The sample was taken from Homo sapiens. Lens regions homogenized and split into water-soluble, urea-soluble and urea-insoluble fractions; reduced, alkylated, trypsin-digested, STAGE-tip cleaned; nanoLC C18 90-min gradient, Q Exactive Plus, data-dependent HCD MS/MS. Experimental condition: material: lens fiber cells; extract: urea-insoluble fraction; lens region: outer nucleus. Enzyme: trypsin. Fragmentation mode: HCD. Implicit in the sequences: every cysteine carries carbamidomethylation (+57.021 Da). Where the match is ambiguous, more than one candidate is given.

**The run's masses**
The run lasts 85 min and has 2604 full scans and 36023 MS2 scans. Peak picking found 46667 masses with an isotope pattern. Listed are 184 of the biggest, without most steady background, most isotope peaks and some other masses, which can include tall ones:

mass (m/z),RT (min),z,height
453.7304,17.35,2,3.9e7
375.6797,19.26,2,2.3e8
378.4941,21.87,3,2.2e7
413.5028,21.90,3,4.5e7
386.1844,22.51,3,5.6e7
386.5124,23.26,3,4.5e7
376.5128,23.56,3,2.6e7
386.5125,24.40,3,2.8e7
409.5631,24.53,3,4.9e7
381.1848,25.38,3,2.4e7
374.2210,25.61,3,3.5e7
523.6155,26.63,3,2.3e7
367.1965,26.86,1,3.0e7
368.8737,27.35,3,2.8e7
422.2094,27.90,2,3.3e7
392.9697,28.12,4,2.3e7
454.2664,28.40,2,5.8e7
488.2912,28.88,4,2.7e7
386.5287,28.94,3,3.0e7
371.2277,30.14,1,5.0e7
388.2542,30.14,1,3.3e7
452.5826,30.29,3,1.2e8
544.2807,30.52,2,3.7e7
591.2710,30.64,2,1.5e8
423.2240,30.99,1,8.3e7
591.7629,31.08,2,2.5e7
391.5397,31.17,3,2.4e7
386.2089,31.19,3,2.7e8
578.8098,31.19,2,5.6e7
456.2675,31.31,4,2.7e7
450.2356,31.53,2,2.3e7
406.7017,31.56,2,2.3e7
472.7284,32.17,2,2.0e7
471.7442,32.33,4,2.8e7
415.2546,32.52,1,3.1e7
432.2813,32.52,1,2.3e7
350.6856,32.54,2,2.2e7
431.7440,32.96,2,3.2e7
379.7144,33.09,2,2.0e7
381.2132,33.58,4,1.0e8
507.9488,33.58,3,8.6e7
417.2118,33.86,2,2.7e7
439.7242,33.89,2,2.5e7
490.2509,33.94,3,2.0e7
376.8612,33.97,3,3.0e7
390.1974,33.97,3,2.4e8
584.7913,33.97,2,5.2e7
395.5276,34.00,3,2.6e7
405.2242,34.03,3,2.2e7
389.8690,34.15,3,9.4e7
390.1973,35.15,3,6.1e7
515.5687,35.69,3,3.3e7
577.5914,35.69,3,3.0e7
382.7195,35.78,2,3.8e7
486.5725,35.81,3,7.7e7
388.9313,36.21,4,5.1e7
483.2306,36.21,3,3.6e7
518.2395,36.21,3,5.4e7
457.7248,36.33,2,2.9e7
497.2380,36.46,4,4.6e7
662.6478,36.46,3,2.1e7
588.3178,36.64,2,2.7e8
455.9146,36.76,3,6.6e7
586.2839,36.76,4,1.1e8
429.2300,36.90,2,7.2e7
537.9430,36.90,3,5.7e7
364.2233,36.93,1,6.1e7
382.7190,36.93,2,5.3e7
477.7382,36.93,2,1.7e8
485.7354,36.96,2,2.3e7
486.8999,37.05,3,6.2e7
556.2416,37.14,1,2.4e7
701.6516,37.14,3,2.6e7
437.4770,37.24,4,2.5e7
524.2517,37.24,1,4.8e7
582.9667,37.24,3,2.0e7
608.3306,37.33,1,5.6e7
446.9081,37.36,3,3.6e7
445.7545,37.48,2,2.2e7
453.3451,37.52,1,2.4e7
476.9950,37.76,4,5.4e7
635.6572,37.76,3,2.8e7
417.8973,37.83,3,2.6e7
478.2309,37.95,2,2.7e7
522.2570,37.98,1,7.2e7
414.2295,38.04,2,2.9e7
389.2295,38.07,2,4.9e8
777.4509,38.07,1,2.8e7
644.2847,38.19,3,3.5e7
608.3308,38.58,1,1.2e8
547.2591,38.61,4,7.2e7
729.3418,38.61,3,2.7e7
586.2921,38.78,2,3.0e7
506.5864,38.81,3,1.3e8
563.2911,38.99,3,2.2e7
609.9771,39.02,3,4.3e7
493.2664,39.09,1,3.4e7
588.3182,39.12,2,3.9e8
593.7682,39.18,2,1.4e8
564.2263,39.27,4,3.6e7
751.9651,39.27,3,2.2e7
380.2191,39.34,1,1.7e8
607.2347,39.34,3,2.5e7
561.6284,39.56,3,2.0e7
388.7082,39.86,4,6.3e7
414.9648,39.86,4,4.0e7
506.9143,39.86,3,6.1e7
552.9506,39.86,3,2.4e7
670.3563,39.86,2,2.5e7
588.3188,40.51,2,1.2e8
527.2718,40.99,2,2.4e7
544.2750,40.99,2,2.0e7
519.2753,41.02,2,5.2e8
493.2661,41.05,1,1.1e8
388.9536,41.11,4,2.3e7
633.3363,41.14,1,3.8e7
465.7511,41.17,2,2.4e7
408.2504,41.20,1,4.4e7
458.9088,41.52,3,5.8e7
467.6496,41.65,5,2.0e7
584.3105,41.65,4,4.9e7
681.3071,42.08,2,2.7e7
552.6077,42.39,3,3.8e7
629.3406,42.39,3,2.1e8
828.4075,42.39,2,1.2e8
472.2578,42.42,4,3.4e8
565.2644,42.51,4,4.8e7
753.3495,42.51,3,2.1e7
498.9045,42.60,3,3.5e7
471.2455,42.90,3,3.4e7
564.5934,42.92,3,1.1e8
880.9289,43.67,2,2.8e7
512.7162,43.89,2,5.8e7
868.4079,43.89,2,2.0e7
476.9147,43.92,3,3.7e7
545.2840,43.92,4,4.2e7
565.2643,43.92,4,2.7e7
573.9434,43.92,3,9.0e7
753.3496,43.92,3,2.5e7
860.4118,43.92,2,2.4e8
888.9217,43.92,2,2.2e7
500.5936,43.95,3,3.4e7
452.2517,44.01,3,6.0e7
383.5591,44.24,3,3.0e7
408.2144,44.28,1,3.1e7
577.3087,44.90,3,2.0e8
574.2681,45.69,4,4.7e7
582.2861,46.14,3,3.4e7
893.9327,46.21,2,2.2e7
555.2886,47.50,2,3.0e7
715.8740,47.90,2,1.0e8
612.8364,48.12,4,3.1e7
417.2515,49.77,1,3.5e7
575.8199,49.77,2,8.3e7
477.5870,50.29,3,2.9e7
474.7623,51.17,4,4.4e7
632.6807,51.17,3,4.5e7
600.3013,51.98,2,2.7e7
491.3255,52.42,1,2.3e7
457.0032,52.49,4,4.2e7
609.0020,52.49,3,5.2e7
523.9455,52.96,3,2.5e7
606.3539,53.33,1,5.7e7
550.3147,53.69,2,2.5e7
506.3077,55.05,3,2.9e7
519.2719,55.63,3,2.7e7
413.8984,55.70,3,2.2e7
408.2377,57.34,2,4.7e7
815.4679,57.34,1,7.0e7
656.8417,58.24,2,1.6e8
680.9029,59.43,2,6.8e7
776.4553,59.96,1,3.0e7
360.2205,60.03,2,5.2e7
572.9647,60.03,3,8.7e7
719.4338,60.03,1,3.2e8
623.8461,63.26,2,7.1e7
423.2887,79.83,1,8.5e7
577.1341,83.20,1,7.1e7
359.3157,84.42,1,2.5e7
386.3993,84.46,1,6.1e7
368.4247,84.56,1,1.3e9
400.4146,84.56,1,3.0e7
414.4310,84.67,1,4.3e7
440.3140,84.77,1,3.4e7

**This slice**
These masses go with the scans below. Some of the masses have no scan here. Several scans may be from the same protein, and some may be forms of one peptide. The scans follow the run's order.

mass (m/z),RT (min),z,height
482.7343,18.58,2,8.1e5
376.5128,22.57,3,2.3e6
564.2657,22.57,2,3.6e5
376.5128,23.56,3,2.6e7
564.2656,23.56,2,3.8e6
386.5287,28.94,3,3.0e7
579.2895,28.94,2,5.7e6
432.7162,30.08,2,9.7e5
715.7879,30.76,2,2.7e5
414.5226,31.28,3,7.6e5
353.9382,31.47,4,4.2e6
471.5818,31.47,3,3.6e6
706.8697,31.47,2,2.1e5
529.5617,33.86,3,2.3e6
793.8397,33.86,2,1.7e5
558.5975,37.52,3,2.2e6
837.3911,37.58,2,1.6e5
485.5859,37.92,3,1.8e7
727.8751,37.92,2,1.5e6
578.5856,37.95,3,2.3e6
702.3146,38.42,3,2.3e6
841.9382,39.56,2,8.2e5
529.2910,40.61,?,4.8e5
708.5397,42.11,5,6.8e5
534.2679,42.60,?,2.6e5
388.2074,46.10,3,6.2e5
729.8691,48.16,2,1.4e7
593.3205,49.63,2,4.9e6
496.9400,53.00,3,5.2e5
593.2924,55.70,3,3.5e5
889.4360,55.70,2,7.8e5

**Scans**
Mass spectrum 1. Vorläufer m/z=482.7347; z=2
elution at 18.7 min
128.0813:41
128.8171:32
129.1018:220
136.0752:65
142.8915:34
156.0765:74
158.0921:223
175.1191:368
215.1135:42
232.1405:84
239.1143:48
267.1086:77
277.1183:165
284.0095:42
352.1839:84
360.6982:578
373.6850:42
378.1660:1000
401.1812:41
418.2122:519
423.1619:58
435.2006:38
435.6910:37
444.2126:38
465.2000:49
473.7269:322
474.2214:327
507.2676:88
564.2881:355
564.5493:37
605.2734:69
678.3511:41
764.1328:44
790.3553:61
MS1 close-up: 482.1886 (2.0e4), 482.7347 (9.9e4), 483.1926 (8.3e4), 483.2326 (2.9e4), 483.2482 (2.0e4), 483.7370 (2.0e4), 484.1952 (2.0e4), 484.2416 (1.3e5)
Top candidate: EDRGFQGR, very high
From: Gamma-crystallin D (CRYGD, P07320)
Fragment matches:
* 158.09 = y(1)-NH3+
* 175.12 = y(1)+
* 215.11 = y(2)-NH3+
* 232.14 = y(2)+
* 352.18 = y(6)-NH3++
* 360.70 = y(6)++
* 401.18 = b(3)+
* 418.21 = y(7)++
* 473.73 = p-H2O++
* 474.22 = p-NH3++
* 507.27 = y(4)+
* 564.29 = y(5)+
* 605.27 = b(5)+
* 790.36 = b(7)+

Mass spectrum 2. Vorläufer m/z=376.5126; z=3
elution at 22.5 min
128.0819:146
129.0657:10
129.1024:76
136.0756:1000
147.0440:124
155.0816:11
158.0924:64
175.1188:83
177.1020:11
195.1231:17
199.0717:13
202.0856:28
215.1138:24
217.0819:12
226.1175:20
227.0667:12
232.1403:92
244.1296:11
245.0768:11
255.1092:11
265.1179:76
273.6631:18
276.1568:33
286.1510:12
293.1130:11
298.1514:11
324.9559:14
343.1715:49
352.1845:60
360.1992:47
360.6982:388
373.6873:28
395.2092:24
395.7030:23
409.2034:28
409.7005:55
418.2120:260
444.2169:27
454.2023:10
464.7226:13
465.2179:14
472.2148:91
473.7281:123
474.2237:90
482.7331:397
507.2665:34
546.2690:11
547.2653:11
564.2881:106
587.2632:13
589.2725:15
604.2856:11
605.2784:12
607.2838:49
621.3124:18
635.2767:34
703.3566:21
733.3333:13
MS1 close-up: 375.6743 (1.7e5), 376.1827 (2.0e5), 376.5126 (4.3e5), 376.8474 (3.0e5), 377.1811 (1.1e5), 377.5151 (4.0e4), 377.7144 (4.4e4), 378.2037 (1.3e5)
Compared with scan 1, this peptide measures about 163.06 Da heavier. Recurring here: that scan's y(1)+, y(2)+, y(4)+, y(5)+, y(6)++ and y(7)++.
Top candidate: YEDRGFQGR, very high
From: Gamma-crystallin D (CRYGD, P07320)
Fragment matches:
* 136.08 = immonium Y
* 158.09 = y(1)-NH3+
* 175.12 = y(1)+
* 215.11 = y(2)-NH3+
* 217.08 = int. ED-CO
* 227.07 = int. ED-H2O
* 232.14 = y(2)+
* 245.08 = int. ED
* 265.12 = a(2)+
* 293.11 = b(2)+
* 343.17 = y(3)-NH3+
* 352.18 = y(6)-NH3++
* 360.20 = y(3)+
* 360.70 = y(6)++
* 409.20 = y(7)-H2O++
* 409.70 = y(7)-NH3++
* 418.21 = y(7)++
* 473.73 = y(8)-H2O++
* 474.22 = y(8)-NH3++
* 482.73 = y(8)++
* 507.27 = y(4)+
* 547.27 = y(5)-NH3+
* 564.29 = y(5)+
* 703.36 = y(6)-NH3+

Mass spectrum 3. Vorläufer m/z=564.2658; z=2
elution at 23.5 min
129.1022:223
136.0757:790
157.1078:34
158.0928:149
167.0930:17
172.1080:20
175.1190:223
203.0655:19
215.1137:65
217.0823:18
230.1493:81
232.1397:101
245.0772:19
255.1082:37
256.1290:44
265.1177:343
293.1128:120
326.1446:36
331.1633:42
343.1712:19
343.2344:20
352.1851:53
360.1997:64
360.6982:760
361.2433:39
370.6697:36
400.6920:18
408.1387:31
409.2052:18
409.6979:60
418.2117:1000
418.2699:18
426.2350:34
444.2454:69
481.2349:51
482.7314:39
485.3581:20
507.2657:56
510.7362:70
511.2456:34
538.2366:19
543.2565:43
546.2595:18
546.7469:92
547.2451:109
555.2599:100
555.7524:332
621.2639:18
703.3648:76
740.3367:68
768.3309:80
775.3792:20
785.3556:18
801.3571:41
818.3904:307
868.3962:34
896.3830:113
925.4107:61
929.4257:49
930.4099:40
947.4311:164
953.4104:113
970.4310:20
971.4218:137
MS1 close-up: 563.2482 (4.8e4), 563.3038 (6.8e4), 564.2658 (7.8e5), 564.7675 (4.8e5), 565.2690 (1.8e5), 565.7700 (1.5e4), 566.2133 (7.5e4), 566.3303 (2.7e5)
Same neutral mass as scan 2, in a different charge state. Recurring here: scan 2's b(2)+, y(1)+, y(2)+, y(3)+, y(4)+, y(6)++, y(7)++ and y(8)++.
Top candidate: YEDRGFQGR, very high
From: Gamma-crystallin D (CRYGD, P07320)
Fragment matches:
* 136.08 = immonium Y
* 157.11 = y(1)-H2O+
* 158.09 = y(1)-NH3+
* 175.12 = y(1)+
* 215.11 = y(2)-NH3+
* 217.08 = int. ED-CO
* 232.14 = y(2)+
* 245.08 = int. ED
* 265.12 = a(2)+
* 293.11 = b(2)+
* 343.17 = y(3)-NH3+
* 352.19 = y(6)-NH3++
* 360.20 = y(3)+
* 360.70 = y(6)++
* 408.14 = b(3)+
* 409.21 = y(7)-H2O++
* 409.70 = y(7)-NH3++
* 418.21 = y(7)++
* 482.73 = y(8)++
* 507.27 = y(4)+
* 555.26 = p-H2O++
* 555.75 = p-NH3++
* 621.26 = b(5)+
* 703.36 = y(6)-NH3+
* 740.34 = a(6)+
* 768.33 = b(6)+
* 818.39 = y(7)-NH3+
* 868.40 = a(7)+
* 896.38 = b(7)+
* 925.41 = a(8)+
* 947.43 = y(8)-NH3+
* 953.41 = b(8)+

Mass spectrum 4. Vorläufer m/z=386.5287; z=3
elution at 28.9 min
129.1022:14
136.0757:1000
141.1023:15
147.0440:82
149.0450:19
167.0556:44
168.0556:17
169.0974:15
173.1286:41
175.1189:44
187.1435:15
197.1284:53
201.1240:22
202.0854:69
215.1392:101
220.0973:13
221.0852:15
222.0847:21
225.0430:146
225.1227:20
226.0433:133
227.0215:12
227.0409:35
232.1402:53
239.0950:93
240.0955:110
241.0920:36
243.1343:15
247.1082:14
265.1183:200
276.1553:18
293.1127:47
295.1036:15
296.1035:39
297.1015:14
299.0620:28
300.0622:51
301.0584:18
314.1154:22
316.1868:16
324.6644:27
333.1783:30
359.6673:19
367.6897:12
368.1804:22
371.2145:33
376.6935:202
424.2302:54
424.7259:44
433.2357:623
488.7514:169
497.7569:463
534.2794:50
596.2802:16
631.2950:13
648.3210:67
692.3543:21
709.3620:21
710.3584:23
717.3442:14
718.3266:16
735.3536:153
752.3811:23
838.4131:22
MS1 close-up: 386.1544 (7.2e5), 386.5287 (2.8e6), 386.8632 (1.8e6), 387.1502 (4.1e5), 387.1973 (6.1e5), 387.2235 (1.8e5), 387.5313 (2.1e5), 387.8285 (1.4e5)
Top candidate: YELSNYRGR, very high
From: Gamma-crystallin D (CRYGD, P07320)
Fragment matches:
* 136.08 = immonium Y
* 173.13 = int. LS-CO
* 175.12 = y(1)+
* 201.12 = int. LS
* 215.14 = int. EL-CO
* 225.12 = int. EL-H2O
* 232.14 = y(2)+
* 243.13 = int. EL
* 265.12 = a(2)+
* 276.16 = y(4)++
* 293.11 = b(2)+
* 324.66 = y(5)-NH3++
* 333.18 = y(5)++
* 367.69 = y(6)-H2O++
* 368.18 = y(6)-NH3++
* 371.21 = y(3)-NH3+
* 376.69 = y(6)++
* 424.23 = y(7)-H2O++
* 424.73 = y(7)-NH3++
* 433.24 = y(7)++
* 488.75 = y(8)-H2O++
* 497.76 = y(8)++
* 534.28 = y(4)-NH3+
* 648.32 = y(5)-NH3+
* 735.35 = y(6)-NH3+
* 752.38 = y(6)+

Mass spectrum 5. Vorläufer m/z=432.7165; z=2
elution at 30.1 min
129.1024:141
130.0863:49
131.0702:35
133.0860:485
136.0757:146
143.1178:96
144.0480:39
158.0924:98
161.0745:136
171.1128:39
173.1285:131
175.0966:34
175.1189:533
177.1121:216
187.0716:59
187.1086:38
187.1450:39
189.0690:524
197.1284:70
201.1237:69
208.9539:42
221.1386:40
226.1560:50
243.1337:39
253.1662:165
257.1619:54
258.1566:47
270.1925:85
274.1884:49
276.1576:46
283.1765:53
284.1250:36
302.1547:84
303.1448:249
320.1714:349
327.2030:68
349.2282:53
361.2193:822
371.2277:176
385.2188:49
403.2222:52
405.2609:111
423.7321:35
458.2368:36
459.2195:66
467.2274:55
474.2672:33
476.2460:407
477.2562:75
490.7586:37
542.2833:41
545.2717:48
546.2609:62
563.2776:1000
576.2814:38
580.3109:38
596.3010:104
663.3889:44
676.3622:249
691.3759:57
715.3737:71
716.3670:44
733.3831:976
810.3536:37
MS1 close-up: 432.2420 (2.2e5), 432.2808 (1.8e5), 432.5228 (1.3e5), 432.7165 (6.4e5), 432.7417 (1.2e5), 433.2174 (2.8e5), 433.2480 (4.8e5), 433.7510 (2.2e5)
Top candidate: MGLSDSVR, very high
From: Gamma-crystallin D (CRYGD, P07320)
Fragment matches:
* 143.12 = int. GL-CO
* 158.09 = y(1)-NH3+
* 161.07 = a(2)+
* 171.11 = int. GL
* 173.13 = int. LS-CO
* 175.12 = y(1)+
* 187.11 = int. SV
* 189.07 = b(2)+
* 201.12 = int. LS
* 257.16 = y(2)-NH3+
* 274.19 = y(2)+
* 302.15 = b(3)+
* 361.22 = y(3)+
* 458.24 = y(4)-H2O+
* 459.22 = y(4)-NH3+
* 476.25 = y(4)+
* 545.27 = y(5)-H2O+
* 563.28 = y(5)+
* 676.36 = y(6)+
* 715.37 = y(7)-H2O+
* 733.38 = y(7)+

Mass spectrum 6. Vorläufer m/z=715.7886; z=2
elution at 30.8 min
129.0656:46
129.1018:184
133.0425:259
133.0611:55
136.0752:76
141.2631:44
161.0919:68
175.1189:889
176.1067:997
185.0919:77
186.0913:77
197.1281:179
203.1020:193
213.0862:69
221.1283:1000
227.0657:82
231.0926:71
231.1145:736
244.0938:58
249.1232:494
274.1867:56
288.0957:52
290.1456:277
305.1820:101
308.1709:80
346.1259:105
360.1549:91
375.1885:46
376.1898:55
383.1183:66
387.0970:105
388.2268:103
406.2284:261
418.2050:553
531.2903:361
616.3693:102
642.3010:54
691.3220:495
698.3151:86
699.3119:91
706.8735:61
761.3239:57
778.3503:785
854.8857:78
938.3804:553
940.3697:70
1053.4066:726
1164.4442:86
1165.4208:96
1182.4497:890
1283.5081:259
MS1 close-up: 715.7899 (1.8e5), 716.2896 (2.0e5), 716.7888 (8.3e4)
Top candidate: FTEDCSCLQDR, very high
From: Gamma-crystallin D (CRYGD, P07320)
Fragment matches:
* 133.04 = immonium C(cam)
* 175.12 = y(1)+
* 221.13 = a(2)+
* 231.11 = b(2)-H2O+
* 244.09 = int. QD
* 249.12 = b(2)+
* 290.15 = y(2)+
* 346.13 = int. TED
* 360.15 = b(3)-H2O+
* 418.21 = y(3)+
* 531.29 = y(4)+
* 691.32 = y(5)+
* 761.32 = y(6)-NH3+
* 778.35 = y(6)+
* 938.38 = y(7)+
* 1053.41 = y(8)+
* 1164.44 = y(9)-H2O+
* 1165.42 = y(9)-NH3+
* 1182.45 = y(9)+
* 1283.51 = y(10)+

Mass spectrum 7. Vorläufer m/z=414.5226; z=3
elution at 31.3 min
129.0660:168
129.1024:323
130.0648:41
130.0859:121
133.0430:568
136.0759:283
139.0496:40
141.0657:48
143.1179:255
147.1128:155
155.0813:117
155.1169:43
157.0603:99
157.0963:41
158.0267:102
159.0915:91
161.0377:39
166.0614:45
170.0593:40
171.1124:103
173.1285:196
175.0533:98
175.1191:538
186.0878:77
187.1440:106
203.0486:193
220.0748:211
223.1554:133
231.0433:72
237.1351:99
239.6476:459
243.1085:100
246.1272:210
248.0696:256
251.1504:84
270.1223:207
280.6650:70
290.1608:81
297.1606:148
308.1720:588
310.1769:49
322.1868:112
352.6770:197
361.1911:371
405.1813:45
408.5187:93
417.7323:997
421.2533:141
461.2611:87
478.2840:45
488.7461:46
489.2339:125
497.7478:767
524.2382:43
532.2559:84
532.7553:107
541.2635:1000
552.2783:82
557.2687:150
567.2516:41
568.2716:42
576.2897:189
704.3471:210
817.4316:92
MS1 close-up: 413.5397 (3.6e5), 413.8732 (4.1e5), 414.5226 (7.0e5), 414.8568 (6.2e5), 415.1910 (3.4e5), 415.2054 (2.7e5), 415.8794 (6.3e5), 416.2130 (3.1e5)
Top candidate: CSCLQDRFR, very high
From: Gamma-crystallin D (CRYGD, P07320)
Fragment matches:
* 133.04 = a(1)+
* 175.12 = y(1)+
* 220.07 = a(2)+
* 239.65 = y(3)++
* 248.07 = b(2)+
* 297.16 = y(4)++
* 322.19 = y(2)+
* 352.68 = y(5)-NH3++
* 361.19 = y(5)++
* 408.52 = p-H2O+++
* 417.73 = y(6)++
* 461.26 = y(3)-NH3+
* 478.28 = y(3)+
* 488.75 = y(7)-H2O++
* 489.23 = y(7)-NH3++
* 497.75 = y(7)++
* 532.26 = y(8)-H2O++
* 532.76 = y(8)-NH3++
* 541.26 = y(8)++
* 576.29 = y(4)-NH3+
* 704.35 = y(5)-NH3+
* 817.43 = y(6)-NH3+

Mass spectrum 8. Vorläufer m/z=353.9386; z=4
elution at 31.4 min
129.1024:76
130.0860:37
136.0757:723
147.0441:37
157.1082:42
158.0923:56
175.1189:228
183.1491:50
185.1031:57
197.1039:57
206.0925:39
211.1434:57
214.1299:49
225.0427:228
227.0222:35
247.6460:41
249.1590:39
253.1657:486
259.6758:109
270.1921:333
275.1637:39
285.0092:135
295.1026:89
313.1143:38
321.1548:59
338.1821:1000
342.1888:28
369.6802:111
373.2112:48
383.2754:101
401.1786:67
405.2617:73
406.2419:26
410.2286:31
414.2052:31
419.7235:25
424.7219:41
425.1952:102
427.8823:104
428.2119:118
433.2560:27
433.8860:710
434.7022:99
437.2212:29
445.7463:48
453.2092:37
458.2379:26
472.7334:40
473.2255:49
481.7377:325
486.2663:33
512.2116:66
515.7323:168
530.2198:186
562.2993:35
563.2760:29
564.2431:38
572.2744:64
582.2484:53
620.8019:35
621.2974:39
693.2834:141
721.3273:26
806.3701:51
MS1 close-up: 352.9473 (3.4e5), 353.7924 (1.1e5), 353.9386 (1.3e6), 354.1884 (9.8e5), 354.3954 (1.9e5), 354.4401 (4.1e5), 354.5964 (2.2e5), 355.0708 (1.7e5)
Top candidate: IRLYEREDYR, very high
From: Gamma-crystallin D (CRYGD, P07320)
Fragment matches:
* 136.08 = immonium Y
* 157.11 = y(1)-H2O+
* 158.09 = y(1)-NH3+
* 175.12 = y(1)+
* 253.17 = b(2)-NH3+
* 270.19 = b(2)+
* 321.15 = y(2)-NH3+
* 338.18 = y(2)+
* 369.68 = y(5)++
* 383.28 = b(3)+
* 401.18 = int. RED
* 425.20 = y(6)-H2O++
* 433.26 = int. RLY
* 433.89 = y(9)+++
* 453.21 = y(3)+
* 515.73 = y(7)++
* 530.22 = int. ERED
* 562.30 = int. RLYE
* 564.24 = y(4)-H2O+
* 572.27 = y(8)++
* 582.25 = y(4)+
* 721.33 = y(5)-NH3+

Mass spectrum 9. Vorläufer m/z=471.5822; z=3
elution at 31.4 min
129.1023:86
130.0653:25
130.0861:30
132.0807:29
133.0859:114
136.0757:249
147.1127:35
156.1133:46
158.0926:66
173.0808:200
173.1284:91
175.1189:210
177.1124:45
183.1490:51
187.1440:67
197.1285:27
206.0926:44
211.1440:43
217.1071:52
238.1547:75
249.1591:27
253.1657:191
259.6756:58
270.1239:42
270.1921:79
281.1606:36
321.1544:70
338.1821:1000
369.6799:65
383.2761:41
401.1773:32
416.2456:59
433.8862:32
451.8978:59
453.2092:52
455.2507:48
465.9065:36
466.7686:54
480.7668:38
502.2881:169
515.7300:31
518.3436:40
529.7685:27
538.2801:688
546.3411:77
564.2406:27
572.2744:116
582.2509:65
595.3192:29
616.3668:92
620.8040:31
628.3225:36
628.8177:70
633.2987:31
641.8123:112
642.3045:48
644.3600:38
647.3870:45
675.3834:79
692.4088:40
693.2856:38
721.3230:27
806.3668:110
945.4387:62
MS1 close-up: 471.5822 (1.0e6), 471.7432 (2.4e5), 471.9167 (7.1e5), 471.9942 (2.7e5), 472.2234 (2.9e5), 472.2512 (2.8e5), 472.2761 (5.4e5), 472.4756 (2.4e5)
The same neutral mass as scan 8, at another charge and at about the same time. Shared peaks include that scan's y(1)+, y(2)+, y(3)+, y(4)+, y(5)++, y(7)++, y(8)++ and y(9)+++.
Top candidate: IRLYEREDYR, very high
From: Gamma-crystallin D (CRYGD, P07320)
Fragment matches:
* 136.08 = immonium Y
* 158.09 = y(1)-NH3+
* 175.12 = y(1)+
* 253.17 = b(2)-NH3+
* 270.19 = b(2)+
* 321.15 = y(2)-NH3+
* 338.18 = y(2)+
* 369.68 = y(5)++
* 383.28 = b(3)+
* 401.18 = int. RED
* 416.25 = b(6)++
* 433.89 = y(9)+++
* 453.21 = y(3)+
* 465.91 = p-NH3+++
* 480.77 = b(7)++
* 515.73 = y(7)++
* 518.34 = a(4)+
* 529.77 = b(8)-NH3++
* 538.28 = b(8)++
* 546.34 = b(4)+
* 564.24 = y(4)-H2O+
* 572.27 = y(8)++
* 582.25 = y(4)+
* 641.81 = y(9)-NH3++
* 647.39 = a(5)+
* 675.38 = b(5)+
* 721.32 = y(5)-NH3+

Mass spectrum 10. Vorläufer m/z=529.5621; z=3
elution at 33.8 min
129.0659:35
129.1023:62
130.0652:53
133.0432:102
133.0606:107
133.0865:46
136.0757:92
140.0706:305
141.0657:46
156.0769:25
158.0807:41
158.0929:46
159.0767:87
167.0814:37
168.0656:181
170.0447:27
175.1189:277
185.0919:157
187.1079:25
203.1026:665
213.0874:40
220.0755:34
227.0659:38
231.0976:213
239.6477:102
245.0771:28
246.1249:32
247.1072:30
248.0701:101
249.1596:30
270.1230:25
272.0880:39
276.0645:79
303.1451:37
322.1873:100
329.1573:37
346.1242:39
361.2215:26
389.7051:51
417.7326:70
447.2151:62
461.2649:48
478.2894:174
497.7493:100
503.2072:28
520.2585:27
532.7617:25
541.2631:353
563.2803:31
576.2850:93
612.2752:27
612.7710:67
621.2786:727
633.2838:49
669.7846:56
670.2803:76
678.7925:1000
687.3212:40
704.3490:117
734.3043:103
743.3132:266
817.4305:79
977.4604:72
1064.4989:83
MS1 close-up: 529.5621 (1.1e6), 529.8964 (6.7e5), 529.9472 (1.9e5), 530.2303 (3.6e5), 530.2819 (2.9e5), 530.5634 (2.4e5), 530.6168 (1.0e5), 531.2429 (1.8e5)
Compared with scan 7, the neutral mass is about 345.12 Da heavier. The peaks in common include scan 7's y(1)+, y(2)+, y(3)+, y(3)++, y(6)++, y(7)++ and y(8)++.
Top candidate: TEDCSCLQDRFR, very high
From: Gamma-crystallin D (CRYGD, P07320)
Fragment matches:
* 133.04 = immonium C(cam)
* 158.09 = y(1)-NH3+
* 175.12 = y(1)+
* 203.10 = a(2)+
* 213.09 = b(2)-H2O+
* 220.08 = int. CS-CO
* 227.07 = int. ED-H2O
* 231.10 = b(2)+
* 239.65 = y(3)++
* 245.08 = int. ED
* 248.07 = int. CS
* 276.06 = int. DC
* 322.19 = y(2)+
* 346.12 = b(3)+
* 417.73 = y(6)++
* 461.26 = y(3)-NH3+
* 478.29 = y(3)+
* 497.75 = y(7)++
* 541.26 = y(8)++
* 576.29 = y(4)-NH3+
* 612.28 = y(9)-H2O++
* 612.77 = y(9)-NH3++
* 621.28 = y(9)++
* 669.78 = y(10)-H2O++
* 670.28 = y(10)-NH3++
* 678.79 = y(10)++
* 704.35 = y(5)-NH3+
* 734.30 = y(11)-H2O++
* 743.31 = y(11)++
* 817.43 = y(6)-NH3+
* 977.46 = y(7)-NH3+
* 1064.50 = y(8)-NH3+

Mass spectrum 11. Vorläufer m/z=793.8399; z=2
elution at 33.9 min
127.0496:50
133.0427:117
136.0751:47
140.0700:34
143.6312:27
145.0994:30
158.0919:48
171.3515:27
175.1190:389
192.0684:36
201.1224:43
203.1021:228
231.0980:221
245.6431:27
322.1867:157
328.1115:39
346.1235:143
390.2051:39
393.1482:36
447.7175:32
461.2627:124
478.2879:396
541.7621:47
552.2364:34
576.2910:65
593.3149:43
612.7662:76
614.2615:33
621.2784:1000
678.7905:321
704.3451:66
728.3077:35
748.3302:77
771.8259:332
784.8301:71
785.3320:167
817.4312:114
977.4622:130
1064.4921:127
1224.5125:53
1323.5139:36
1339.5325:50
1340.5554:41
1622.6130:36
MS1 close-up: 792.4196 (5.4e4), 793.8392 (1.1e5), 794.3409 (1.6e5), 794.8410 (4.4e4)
Same neutral mass as scan 10, in a different charge state and at about the same time. The peaks in common include that scan's b(2)+, b(3)+, y(1)+, y(2)+, y(3)+, y(9)++ and y(10)++.
Top candidate: TEDCSCLQDRFR, very high
From: Gamma-crystallin D (CRYGD, P07320)
Fragment matches:
* 133.04 = immonium C(cam)
* 158.09 = y(1)-NH3+
* 175.12 = y(1)+
* 203.10 = a(2)+
* 231.10 = b(2)+
* 322.19 = y(2)+
* 328.11 = b(3)-H2O+
* 346.12 = b(3)+
* 461.26 = y(3)-NH3+
* 478.29 = y(3)+
* 576.29 = y(4)-NH3+
* 593.31 = y(4)+
* 612.77 = y(9)-NH3++
* 621.28 = y(9)++
* 678.79 = y(10)++
* 704.35 = y(5)-NH3+
* 784.83 = p-H2O++
* 817.43 = y(6)-NH3+
* 977.46 = y(7)-NH3+
* 1064.49 = y(8)-NH3+
* 1224.51 = y(9)-NH3+

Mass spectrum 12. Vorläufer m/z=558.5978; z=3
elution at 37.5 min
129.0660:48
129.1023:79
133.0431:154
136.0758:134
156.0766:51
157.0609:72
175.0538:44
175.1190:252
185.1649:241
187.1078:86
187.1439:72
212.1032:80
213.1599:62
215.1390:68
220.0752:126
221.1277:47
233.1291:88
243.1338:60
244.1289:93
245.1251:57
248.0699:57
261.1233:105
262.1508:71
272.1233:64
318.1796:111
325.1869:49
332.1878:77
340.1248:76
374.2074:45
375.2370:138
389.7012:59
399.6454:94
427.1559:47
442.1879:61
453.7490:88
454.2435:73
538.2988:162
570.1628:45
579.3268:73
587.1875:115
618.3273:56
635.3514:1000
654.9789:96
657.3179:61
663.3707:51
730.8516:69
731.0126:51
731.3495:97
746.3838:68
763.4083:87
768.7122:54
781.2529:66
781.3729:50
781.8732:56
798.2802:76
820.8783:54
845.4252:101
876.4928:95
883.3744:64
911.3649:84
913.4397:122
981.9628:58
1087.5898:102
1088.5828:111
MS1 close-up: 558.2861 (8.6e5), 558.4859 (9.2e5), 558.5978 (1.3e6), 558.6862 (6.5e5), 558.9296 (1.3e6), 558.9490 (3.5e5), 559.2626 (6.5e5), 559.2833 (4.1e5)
Top candidate: CSSDHPNLQPYLSR, very high
From: Gamma-crystallin D (CRYGD, P07320)
Fragment matches:
* 133.04 = a(1)+
* 136.08 = immonium Y
* 175.12 = y(1)+
* 212.10 = int. PN
* 220.08 = a(2)+
* 233.13 = int. PY-CO
* 245.13 = y(2)-NH3+
* 248.07 = b(2)+
* 261.12 = int. PY
* 262.15 = y(2)+
* 318.18 = y(5)++
* 325.19 = int. PNL
* 340.12 = int. SDH
* 374.21 = int. PYL
* 375.24 = y(3)+
* 399.65 = b(7)++
* 427.16 = int. SSDH
* 538.30 = y(4)+
* 587.19 = b(5)+
* 618.33 = y(5)-NH3+
* 635.35 = y(5)+
* 746.38 = y(6)-NH3+
* 763.41 = y(6)+
* 781.25 = b(7)-NH3+
* 798.28 = b(7)+
* 876.49 = y(7)+
* 883.37 = a(8)+
* 911.36 = b(8)+
* 1087.59 = y(9)+

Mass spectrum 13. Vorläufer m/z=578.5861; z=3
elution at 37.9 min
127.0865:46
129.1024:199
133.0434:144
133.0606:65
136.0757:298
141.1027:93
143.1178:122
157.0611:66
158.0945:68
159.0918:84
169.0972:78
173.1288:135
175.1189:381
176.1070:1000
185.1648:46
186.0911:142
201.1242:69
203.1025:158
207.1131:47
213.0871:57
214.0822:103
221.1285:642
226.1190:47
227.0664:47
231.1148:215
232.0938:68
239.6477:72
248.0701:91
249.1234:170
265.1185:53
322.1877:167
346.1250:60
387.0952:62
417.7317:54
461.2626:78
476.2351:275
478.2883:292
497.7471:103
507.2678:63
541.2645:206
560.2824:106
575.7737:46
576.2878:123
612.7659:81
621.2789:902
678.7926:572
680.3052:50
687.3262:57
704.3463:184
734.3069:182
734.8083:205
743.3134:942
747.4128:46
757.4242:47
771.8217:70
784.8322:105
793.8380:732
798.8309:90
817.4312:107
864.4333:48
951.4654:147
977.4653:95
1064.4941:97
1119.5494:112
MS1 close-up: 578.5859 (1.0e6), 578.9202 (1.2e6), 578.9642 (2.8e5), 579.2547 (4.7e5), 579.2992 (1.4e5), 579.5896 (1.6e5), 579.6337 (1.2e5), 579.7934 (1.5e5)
Relative to scan 11, the neutral mass is about 147.07 Da heavier. Recurring here: that scan's y(1)+, y(2)+, y(3)+, y(9)++ and y(10)++.
Top candidate: FTEDCSCLQDRFR, very high
From: Gamma-crystallin D (CRYGD, P07320)
Fragment matches:
* 133.04 = immonium C(cam)
* 158.09 = y(1)-NH3+
* 175.12 = y(1)+
* 221.13 = a(2)+
* 231.11 = b(2)-H2O+
* 239.65 = y(3)++
* 248.07 = int. CS
* 249.12 = b(2)+
* 322.19 = y(2)+
* 346.13 = int. TED
* 417.73 = y(6)++
* 461.26 = y(3)-NH3+
* 478.29 = y(3)+
* 497.75 = y(7)++
* 541.26 = y(8)++
* 576.29 = y(4)-NH3+
* 612.77 = y(9)-NH3++
* 621.28 = y(9)++
* 678.79 = y(10)++
* 704.35 = y(5)-NH3+
* 734.31 = y(11)-H2O++
* 734.81 = y(11)-H2O++ isotope
* 743.31 = y(11)++
* 784.83 = y(12)-H2O++
* 793.84 = y(12)++
* 817.43 = y(6)-NH3+
* 977.47 = y(7)-NH3+
* 1064.49 = y(8)-NH3+

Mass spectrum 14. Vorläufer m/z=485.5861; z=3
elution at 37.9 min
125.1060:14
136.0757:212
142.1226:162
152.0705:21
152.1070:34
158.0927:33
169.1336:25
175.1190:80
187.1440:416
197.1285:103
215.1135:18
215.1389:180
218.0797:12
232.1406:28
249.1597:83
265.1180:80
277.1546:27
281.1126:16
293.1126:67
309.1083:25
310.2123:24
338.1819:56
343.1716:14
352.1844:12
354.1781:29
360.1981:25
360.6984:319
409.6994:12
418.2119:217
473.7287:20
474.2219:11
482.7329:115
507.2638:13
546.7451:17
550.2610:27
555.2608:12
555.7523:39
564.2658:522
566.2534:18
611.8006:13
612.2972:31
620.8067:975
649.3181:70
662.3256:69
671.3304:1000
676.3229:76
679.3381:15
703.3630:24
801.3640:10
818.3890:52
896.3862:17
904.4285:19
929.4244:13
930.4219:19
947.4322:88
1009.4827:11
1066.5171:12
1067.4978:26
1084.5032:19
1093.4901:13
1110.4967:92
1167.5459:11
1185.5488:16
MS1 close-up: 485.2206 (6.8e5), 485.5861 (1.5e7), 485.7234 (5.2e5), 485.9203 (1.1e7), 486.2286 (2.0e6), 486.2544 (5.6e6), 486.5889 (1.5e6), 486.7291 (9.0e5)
Relative to scan 3, the neutral mass is about 327.22 Da heavier. Recurring here: scan 3's y(1)+, y(2)+, y(3)+, y(4)+, y(6)++, y(7)++ and y(8)++.
Top candidate: ITLYEDRGFQGR, very high
From: Gamma-crystallin D (CRYGD, P07320)
Fragment matches:
* 136.08 = immonium Y
* 158.09 = y(1)-NH3+
* 175.12 = y(1)+
* 187.14 = a(2)+
* 197.13 = b(2)-H2O+
* 215.11 = y(2)-NH3+
* 215.14 = b(2)+
* 232.14 = y(2)+
* 249.16 = int. LY-CO
* 265.12 = int. YE-CO
* 277.15 = int. LY
* 293.11 = int. YE
* 310.21 = b(3)-H2O+
* 343.17 = y(3)-NH3+
* 352.18 = y(6)-NH3++
* 360.20 = y(3)+
* 360.70 = y(6)++
* 409.70 = y(7)-NH3++
* 418.21 = y(7)++
* 473.73 = y(8)-H2O++
* 474.22 = y(8)-NH3++
* 482.73 = y(8)++
* 507.26 = y(4)+
* 555.26 = y(9)-H2O++
* 555.75 = y(9)-NH3++
* 564.27 = y(9)++
* 611.80 = y(10)-H2O++
* 620.81 = y(10)++
* 662.33 = y(11)-H2O++
* 671.33 = y(11)++
* 703.36 = y(6)-NH3+
* 818.39 = y(7)-NH3+
* 947.43 = y(8)-NH3+
* 1110.50 = y(9)-NH3+

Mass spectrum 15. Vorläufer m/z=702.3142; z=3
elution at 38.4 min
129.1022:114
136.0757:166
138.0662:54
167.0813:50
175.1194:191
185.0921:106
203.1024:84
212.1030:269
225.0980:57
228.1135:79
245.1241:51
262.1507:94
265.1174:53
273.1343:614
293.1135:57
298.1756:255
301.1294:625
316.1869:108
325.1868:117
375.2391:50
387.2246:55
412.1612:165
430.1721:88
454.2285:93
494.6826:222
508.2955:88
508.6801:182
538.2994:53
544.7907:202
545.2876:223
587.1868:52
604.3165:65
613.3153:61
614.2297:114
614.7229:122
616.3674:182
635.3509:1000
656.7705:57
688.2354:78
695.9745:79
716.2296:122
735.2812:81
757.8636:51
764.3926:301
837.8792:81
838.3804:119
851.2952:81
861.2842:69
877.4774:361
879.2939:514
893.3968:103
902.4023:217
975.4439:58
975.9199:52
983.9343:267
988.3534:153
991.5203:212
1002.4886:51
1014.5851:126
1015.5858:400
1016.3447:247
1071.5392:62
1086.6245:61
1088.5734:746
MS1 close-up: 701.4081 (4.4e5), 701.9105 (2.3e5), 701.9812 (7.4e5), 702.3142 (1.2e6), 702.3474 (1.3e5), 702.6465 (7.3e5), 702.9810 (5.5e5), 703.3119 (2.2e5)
Top candidate: HYECSSDHPNLQ[Deamidated]PYLSR with an M+1 precursor, high
From: Gamma-crystallin D (CRYGD, P07320)
Fragment matches:
* 136.08 = immonium Y
* 175.12 = y(1)+
* 212.10 = int. PN
* 245.12 = y(2)-NH3+
* 262.15 = y(2)+
* 265.12 = int. YE-CO
* 273.13 = a(2)+
* 293.11 = int. YE
* 301.13 = b(2)+
* 325.19 = int. PNL
* 375.24 = y(3)+
* 412.16 = b(3)-H2O+
* 430.17 = b(3)+
* 454.23 = int. PNLQ[Deamidated]
* 508.68 = b(8)++
* 538.30 = y(4)+
* 544.79 = y(9)++
* 545.29 = y(9)++ isotope
* 604.32 = y(10)-H2O++
* 613.32 = y(10)++
* 614.23 = b(10)++
* 635.35 = y(5)+
* 695.97 = p-H2O+++
* 757.86 = y(13)++
* 764.39 = y(6)+
* 837.88 = y(14)++
* 838.38 = y(14)++ isotope
* 851.30 = a(7)+
* 861.28 = b(7)-H2O+
* 877.48 = y(7)+
* 879.29 = b(7)+
* 893.40 = y(15)-H2O++
* 902.40 = y(15)++
* 983.93 = y(16)++
* 988.35 = a(8)+
* 991.52 = y(8)+
* 1016.34 = b(8)+
* 1071.54 = y(9)-NH3+
* 1088.57 = y(9)+

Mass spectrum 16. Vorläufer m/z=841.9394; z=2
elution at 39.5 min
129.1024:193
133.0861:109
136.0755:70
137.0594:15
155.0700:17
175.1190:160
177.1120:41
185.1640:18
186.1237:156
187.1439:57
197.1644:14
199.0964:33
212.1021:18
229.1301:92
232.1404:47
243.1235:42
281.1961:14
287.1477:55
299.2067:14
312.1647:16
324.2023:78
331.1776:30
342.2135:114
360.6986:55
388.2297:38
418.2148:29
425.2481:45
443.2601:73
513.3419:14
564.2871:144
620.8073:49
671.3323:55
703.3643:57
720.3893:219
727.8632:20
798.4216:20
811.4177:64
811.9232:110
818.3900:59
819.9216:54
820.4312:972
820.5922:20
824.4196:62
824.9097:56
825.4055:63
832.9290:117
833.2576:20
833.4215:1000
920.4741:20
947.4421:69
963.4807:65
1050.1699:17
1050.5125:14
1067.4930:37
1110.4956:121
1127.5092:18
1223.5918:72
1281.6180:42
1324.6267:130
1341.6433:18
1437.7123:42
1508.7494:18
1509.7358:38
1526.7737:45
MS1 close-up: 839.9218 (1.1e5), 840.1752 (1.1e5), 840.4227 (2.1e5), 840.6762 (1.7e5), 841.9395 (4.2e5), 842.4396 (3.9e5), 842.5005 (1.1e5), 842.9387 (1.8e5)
Against scan 14, this peptide measures about 228.13 Da heavier. Shared peaks include scan 14's y(1)+, y(2)+, y(7)++, y(10)++ and y(11)++. Shifted by that mass: scan 14's b(2)+ to 443.26 (b(4)+ here).
Top candidate: [Carbamyl]-GKITLYEDRGFQGR, low / GK[Carbamyl]ITLYEDRGFQGR, very low
From: Gamma-crystallin D (CRYGD, P07320)
Fragment matches (best match):
* 136.08 = immonium Y
* 175.12 = y(1)+
* 212.10 = b(2)-NH3+
* 229.13 = b(2)+
* 232.14 = y(2)+
* 324.20 = b(3)-H2O+
* 342.21 = b(3)+
* 418.21 = y(7)++
* 425.25 = b(4)-H2O+
* 443.26 = b(4)+
* 564.29 = y(5)+
* 620.81 = y(10)++
* 671.33 = y(11)++
* 703.36 = y(6)-NH3+
* 720.39 = y(6)+
* 727.86 = y(12)++
* 818.39 = y(7)-NH3+
* 832.93 = p-H2O++
* 833.42 = p-NH3++
* 947.44 = y(8)-NH3+
* 963.48 = b(8)+
* 1110.50 = y(9)-NH3+
* 1127.51 = y(9)+
* 1223.59 = y(10)-NH3+
* 1324.63 = y(11)-NH3+
* 1341.64 = y(11)+
* 1437.71 = y(12)-NH3+
* 1508.75 = b(13)+

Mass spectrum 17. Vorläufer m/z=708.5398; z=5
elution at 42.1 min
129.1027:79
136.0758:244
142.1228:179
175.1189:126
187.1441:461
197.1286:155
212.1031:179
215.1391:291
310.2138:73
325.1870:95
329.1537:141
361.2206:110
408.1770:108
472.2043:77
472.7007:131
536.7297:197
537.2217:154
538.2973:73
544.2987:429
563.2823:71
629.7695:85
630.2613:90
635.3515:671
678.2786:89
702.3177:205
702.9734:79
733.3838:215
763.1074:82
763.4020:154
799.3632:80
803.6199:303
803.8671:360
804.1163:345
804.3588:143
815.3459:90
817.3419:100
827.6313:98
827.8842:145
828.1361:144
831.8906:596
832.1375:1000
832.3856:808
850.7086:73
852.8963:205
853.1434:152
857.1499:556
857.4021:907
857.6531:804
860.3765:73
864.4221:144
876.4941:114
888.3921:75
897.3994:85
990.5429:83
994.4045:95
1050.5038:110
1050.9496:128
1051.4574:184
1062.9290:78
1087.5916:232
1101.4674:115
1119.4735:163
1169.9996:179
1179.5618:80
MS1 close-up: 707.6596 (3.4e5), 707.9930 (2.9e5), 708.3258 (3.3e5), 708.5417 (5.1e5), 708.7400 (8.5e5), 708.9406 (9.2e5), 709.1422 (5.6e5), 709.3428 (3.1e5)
Against scan 12, this peptide measures about 1864.89 Da heavier. Shared peaks include that scan's y(1)+, y(4)+, y(5)+, y(7)+ and y(9)+.
Top candidate: ITLYEDRGFQGRHYECSSDHPNLQPYLSR, high
From: Gamma-crystallin D (CRYGD, P07320)
Fragment matches:
* 136.08 = immonium Y
* 175.12 = y(1)+
* 187.14 = a(2)+
* 197.13 = b(2)-H2O+
* 215.14 = b(2)+
* 310.21 = b(3)-H2O+
* 325.19 = int. PNL
* 538.30 = y(4)+
* 544.30 = y(9)++
* 635.35 = y(5)+
* 876.49 = y(7)+
* 888.39 = b(22)+++
* 990.54 = y(8)+
* 1087.59 = y(9)+
Probable co-eluting peptide: RGDYADHQQWMGLSDSVR, 3+, precursor 707.66. Ions: y(3)+ 361.22, y(5)+ 563.28, y(7)+ 733.38, b(7)+ 815.35, y(8)+ 864.42, y(9)+ 1050.50

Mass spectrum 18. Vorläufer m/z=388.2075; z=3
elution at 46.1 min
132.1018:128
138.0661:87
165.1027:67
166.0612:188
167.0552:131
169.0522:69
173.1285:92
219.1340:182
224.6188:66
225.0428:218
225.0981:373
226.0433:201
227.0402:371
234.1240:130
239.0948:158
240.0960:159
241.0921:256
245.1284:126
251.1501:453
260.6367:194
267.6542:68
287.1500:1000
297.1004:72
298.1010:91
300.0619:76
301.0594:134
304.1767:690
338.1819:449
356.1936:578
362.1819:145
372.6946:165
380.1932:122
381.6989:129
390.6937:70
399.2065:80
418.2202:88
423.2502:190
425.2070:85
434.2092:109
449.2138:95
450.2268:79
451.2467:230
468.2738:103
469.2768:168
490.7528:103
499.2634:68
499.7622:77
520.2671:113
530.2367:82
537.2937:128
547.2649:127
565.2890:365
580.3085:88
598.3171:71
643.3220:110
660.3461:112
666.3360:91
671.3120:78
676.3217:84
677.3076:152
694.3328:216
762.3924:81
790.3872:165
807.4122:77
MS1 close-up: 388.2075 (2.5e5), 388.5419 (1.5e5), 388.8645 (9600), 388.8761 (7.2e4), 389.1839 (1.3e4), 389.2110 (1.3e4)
Top candidate: FRFNEIHSL, very high
From: Gamma-crystallin D (CRYGD, P07320)
Fragment matches:
* 132.10 = y(1)+
* 219.13 = y(2)+
* 225.10 = int. HS
* 251.15 = int. IH
* 287.15 = b(2)-NH3+
* 304.18 = b(2)+
* 338.18 = y(3)-H2O+
* 356.19 = y(3)+
* 362.18 = int. EIH-H2O
* 380.19 = int. EIH
* 418.22 = int. RFN
* 423.25 = a(3)+
* 451.25 = b(3)+
* 469.28 = y(4)+
* 499.26 = y(8)-H2O++
* 499.76 = y(8)-NH3++
* 537.29 = a(4)+
* 547.26 = int. RFNE
* 565.29 = b(4)+
* 580.31 = y(5)-H2O+
* 598.32 = y(5)+
* 666.34 = a(5)+
* 676.32 = b(5)-H2O+
* 677.31 = b(5)-NH3+
* 694.33 = b(5)+
* 790.39 = b(6)-NH3+
* 807.41 = b(6)+

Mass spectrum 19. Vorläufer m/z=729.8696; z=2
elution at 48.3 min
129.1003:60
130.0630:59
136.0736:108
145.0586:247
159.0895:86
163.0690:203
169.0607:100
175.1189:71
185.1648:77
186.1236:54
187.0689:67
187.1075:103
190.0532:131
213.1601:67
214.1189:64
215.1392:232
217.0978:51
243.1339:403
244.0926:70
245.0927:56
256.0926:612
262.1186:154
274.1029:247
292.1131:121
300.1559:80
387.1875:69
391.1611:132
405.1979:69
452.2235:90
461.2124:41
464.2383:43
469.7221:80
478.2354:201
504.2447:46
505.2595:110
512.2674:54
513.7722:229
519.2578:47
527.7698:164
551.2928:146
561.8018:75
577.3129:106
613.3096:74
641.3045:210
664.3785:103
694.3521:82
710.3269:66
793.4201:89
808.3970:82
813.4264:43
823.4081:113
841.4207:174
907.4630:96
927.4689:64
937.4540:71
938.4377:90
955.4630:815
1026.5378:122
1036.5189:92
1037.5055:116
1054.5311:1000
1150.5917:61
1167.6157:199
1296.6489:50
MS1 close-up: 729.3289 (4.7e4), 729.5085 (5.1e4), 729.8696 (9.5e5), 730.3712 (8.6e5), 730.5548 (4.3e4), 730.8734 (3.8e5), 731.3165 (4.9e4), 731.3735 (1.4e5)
Top candidate: FNEIHSLNVLEGS, very high
From: Gamma-crystallin D (CRYGD, P07320)
Fragment matches:
* 145.06 = y(2)-H2O+
* 163.07 = y(2)+
* 185.16 = int. VL-CO
* 186.12 = int. NV-CO
* 213.16 = int. VL
* 214.12 = int. NV
* 215.14 = int. EI-CO
* 243.13 = int. EI
* 244.09 = int. NE
* 245.09 = b(2)-NH3+
* 262.12 = b(2)+
* 274.10 = y(3)-H2O+
* 292.11 = y(3)+
* 300.16 = int. LEG
* 387.19 = y(4)-H2O+
* 391.16 = b(3)+
* 405.20 = y(4)+
* 452.22 = int. HSLN
* 469.72 = b(8)-NH3++
* 478.24 = b(8)++
* 504.24 = b(4)+
* 519.26 = b(9)-NH3++
* 527.77 = b(9)++
* 613.31 = a(5)+
* 641.30 = b(5)+
* 710.33 = b(6)-H2O+
* 813.43 = a(7)+
* 823.41 = b(7)-H2O+
* 841.42 = b(7)+
* 927.47 = a(8)+
* 937.45 = b(8)-H2O+
* 938.44 = b(8)-NH3+
* 955.46 = b(8)+
* 1026.54 = a(9)+
* 1036.52 = b(9)-H2O+
* 1037.51 = b(9)-NH3+
* 1054.53 = b(9)+
* 1150.59 = b(10)-NH3+
* 1167.62 = b(10)+
* 1296.65 = b(11)+

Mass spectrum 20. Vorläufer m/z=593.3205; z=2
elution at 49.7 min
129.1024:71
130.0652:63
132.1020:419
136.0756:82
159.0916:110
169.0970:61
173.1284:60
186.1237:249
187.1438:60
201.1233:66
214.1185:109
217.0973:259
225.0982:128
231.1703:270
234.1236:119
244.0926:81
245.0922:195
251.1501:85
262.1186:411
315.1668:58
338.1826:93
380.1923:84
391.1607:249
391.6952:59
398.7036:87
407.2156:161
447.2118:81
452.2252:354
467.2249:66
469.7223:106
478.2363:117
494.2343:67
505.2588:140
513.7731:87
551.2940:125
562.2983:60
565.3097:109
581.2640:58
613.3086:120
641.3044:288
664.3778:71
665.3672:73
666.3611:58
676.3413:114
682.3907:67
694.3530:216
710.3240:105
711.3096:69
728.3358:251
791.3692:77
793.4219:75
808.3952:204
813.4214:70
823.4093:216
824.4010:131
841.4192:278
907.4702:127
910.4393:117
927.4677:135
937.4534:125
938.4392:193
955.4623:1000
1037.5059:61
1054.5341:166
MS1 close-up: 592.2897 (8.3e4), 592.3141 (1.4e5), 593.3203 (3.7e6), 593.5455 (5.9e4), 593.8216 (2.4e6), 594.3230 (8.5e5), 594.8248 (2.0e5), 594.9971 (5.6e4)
Relative to scan 19, this peptide measures about 273.10 Da lighter. The peaks in common include scan 19's b(2)+, b(3)+, b(5)+, b(7)+, b(8)+, b(8)++ and b(9)+. Moved by the same mass: that scan's y(4)+ to 132.10 (y(1)+ here).
Top candidate: FNEIHSLNVL, very high
From: Gamma-crystallin D (CRYGD, P07320)
Fragment matches:
* 132.10 = y(1)+
* 173.13 = int. SL-CO
* 186.12 = int. NV-CO
* 201.12 = int. SL
* 214.12 = int. NV
* 225.10 = int. HS
* 231.17 = y(2)+
* 234.12 = a(2)+
* 244.09 = int. NE
* 245.09 = b(2)-NH3+
* 251.15 = int. IH
* 262.12 = b(2)+
* 315.17 = int. SLN
* 338.18 = int. IHS
* 380.19 = int. EIH
* 391.16 = b(3)+
* 452.23 = int. HSLN
* 467.22 = int. EIHS
* 469.72 = b(8)-NH3++
* 478.24 = b(8)++
* 494.23 = int. NEIH
* 613.31 = a(5)+
* 641.30 = b(5)+
* 664.38 = y(6)-H2O+
* 665.37 = y(6)-NH3+
* 682.39 = y(6)+
* 710.32 = b(6)-H2O+
* 711.31 = b(6)-NH3+
* 728.34 = b(6)+
* 813.42 = a(7)+
* 823.41 = b(7)-H2O+
* 824.40 = b(7)-NH3+
* 841.42 = b(7)+
* 927.47 = a(8)+
* 937.45 = b(8)-H2O+
* 938.44 = b(8)-NH3+
* 955.46 = b(8)+
* 1037.51 = b(9)-NH3+
* 1054.53 = b(9)+

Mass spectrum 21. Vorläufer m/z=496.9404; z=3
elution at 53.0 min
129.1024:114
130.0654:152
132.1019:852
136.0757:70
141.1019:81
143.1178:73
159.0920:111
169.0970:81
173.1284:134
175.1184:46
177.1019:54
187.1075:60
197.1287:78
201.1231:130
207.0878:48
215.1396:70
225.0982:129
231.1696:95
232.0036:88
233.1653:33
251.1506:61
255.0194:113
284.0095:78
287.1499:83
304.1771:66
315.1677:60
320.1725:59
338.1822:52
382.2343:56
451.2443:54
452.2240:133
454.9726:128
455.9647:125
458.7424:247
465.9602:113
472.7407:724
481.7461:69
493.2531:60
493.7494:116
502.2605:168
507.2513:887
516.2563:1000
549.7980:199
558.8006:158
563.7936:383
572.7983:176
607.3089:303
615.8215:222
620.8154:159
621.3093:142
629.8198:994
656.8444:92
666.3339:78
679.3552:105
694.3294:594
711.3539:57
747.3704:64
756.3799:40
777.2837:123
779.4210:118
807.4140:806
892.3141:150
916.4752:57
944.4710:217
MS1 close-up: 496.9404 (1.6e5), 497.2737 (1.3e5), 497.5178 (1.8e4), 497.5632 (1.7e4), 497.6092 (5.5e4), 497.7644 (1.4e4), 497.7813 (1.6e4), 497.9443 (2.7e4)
Compared with scan 20, the neutral mass is about 303.17 Da heavier. The peaks in common include scan 20's y(1)+ and y(2)+. Shifted by that mass, divided by the ion's charge: that scan's b(3)+ to 694.33 (b(5)+ here), b(5)+ to 944.47 (b(7)+ here), b(8)++ to 629.82 (b(10)++ here).
Top candidate: FRFNEIHSLNVL, very high
From: Gamma-crystallin D (CRYGD, P07320)
Fragment matches:
* 132.10 = y(1)+
* 173.13 = int. SL-CO
* 201.12 = int. SL
* 207.09 = int. HS-H2O
* 225.10 = int. HS
* 231.17 = y(2)+
* 251.15 = int. IH
* 287.15 = b(2)-NH3+
* 304.18 = b(2)+
* 315.17 = int. SLN
* 320.17 = int. IHS-H2O
* 338.18 = int. IHS
* 451.24 = b(3)+
* 452.22 = int. HSLN
* 472.74 = b(7)++
* 507.25 = b(8)-H2O++
* 516.26 = b(8)++
* 563.79 = b(9)-H2O++
* 572.80 = b(9)++
* 620.82 = b(10)-H2O++
* 621.31 = b(10)-NH3++
* 629.82 = b(10)++
* 666.33 = a(5)+
* 679.36 = b(11)++
* 694.33 = b(5)+
* 779.42 = a(6)+
* 807.41 = b(6)+
* 916.48 = a(7)+
* 944.47 = b(7)+

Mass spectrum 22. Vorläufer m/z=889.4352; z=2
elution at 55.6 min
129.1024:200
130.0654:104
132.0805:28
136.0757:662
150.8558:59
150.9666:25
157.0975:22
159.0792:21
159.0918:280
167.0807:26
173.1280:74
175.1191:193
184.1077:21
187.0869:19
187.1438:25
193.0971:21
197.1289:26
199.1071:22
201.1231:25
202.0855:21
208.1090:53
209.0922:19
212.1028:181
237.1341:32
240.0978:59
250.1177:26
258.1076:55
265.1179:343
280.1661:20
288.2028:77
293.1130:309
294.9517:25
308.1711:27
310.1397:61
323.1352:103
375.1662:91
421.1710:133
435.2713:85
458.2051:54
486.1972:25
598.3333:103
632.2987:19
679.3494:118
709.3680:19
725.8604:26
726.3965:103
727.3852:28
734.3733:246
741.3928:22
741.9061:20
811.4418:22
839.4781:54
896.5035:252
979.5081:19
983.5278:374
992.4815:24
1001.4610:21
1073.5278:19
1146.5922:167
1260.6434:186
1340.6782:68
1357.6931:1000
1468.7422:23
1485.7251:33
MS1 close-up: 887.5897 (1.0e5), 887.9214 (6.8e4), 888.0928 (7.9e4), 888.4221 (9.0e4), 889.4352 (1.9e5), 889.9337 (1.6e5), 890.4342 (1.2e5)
Top candidate: YEQPNYSGLQYFLR, very high
From: Gamma-crystallin D (CRYGD, P07320)
Fragment matches:
* 136.08 = immonium Y
* 175.12 = y(1)+
* 184.11 = int. PN-CO
* 212.10 = int. PN
* 240.10 = int. EQ-H2O
* 258.11 = int. EQ
* 265.12 = a(2)+
* 288.20 = y(2)+
* 293.11 = b(2)+
* 375.17 = int. PNY
* 421.17 = b(3)+
* 435.27 = y(3)+
* 598.33 = y(4)+
* 679.35 = y(11)++
* 709.37 = y(5)-NH3+
* 726.40 = y(5)+
* 734.37 = y(12)-H2O++
* 839.48 = y(6)+
* 896.50 = y(7)+
* 983.53 = y(8)+
* 1146.59 = y(9)+
* 1260.64 = y(10)+
* 1357.69 = y(11)+

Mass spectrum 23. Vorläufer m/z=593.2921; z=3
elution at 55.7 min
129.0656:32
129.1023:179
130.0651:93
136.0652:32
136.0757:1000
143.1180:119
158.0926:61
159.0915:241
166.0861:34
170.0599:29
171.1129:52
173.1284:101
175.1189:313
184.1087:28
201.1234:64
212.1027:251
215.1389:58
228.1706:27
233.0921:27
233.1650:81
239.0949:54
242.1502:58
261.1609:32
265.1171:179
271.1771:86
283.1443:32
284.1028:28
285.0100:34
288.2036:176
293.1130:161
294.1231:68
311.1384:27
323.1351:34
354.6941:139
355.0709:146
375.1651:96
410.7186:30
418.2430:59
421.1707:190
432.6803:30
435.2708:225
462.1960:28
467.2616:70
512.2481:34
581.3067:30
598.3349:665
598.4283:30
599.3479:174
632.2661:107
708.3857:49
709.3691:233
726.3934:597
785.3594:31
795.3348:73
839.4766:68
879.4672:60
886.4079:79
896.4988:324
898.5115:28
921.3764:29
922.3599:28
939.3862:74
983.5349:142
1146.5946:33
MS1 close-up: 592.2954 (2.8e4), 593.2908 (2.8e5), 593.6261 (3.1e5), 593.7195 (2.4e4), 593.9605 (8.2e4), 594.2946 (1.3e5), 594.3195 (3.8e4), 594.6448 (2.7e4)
Same neutral mass as scan 22, in a different charge state and at about the same time. The peaks in common include scan 22's y(2)+, y(3)+, y(4)+, y(5)+, y(6)+, y(7)+, y(8)+ and y(9)+.
Top candidate: YEQPNYSGLQYFLR, very high
From: Gamma-crystallin D (CRYGD, P07320)
Fragment matches:
* 136.08 = immonium Y
* 143.12 = int. GL-CO
* 158.09 = y(1)-NH3+
* 171.11 = int. GL
* 175.12 = y(1)+
* 184.11 = int. PN-CO
* 212.10 = int. PN
* 233.17 = int. FL-CO
* 242.15 = int. LQ
* 261.16 = int. FL
* 265.12 = a(2)+
* 271.18 = y(2)-NH3+
* 283.14 = int. YF-CO
* 288.20 = y(2)+
* 293.11 = b(2)+
* 311.14 = int. YF
* 375.17 = int. PNY
* 418.24 = y(3)-NH3+
* 421.17 = b(3)+
* 435.27 = y(3)+
* 462.20 = int. PNYS
* 581.31 = y(4)-NH3+
* 598.33 = y(4)+
* 632.27 = b(5)+
* 709.37 = y(5)-NH3+
* 726.39 = y(5)+
* 795.33 = b(6)+
* 839.48 = y(6)+
* 879.47 = y(7)-NH3+
* 896.50 = y(7)+
* 921.38 = b(8)-H2O+
* 922.36 = b(8)-NH3+
* 939.39 = b(8)+
* 983.53 = y(8)+
* 1146.59 = y(9)+

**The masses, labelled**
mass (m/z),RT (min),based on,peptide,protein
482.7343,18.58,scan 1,EDRGFQGR,CRYGD
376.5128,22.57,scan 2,YEDRGFQGR,CRYGD
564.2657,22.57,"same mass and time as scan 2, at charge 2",YEDRGFQGR,CRYGD
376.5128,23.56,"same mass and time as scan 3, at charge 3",YEDRGFQGR,CRYGD
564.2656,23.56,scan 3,YEDRGFQGR,CRYGD
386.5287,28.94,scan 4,YELSNYRGR,CRYGD
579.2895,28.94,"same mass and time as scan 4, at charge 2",YELSNYRGR,CRYGD
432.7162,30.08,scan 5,MGLSDSVR,CRYGD
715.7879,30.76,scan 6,FTEDCSCLQDR,CRYGD
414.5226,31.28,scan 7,CSCLQDRFR,CRYGD
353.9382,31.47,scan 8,IRLYEREDYR,CRYGD
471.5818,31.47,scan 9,IRLYEREDYR,CRYGD
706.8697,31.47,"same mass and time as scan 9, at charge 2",IRLYEREDYR,CRYGD
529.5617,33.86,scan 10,TEDCSCLQDRFR,CRYGD
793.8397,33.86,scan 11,TEDCSCLQDRFR,CRYGD
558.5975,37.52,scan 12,CSSDHPNLQPYLSR,CRYGD
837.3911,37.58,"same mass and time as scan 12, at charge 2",CSSDHPNLQPYLSR,CRYGD
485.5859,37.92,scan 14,ITLYEDRGFQGR,CRYGD
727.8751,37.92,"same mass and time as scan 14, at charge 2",ITLYEDRGFQGR,CRYGD
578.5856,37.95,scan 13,FTEDCSCLQDRFR,CRYGD
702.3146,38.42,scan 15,HYECSSDHPNLQ[Deamidated]PYLSR with an M+1 precursor,CRYGD
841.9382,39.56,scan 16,[Carbamyl]-GKITLYEDRGFQGR (site uncertain),CRYGD
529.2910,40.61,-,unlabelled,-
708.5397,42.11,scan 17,ITLYEDRGFQGRHYECSSDHPNLQPYLSR,CRYGD
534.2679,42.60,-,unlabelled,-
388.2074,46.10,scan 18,FRFNEIHSL,CRYGD
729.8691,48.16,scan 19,FNEIHSLNVLEGS,CRYGD
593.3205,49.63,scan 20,FNEIHSLNVL,CRYGD
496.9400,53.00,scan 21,FRFNEIHSLNVL,CRYGD
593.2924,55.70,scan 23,YEQPNYSGLQYFLR,CRYGD
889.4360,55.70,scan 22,YEQPNYSGLQYFLR,CRYGD

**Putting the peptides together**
- Scans 1, 2, 3, 4, 5, 6, 7, 8, 9, 10, 11, 12, 13, 14, 15, 16, 17, 18, 19, 20, 21, 22 and 23: 19 peptides of Gamma-crystallin D (CRYGD, P07320). These scans cover residues 2-32, 46-59, 70-77, 90-99, 105-130 and 134-142 of its 174 residues.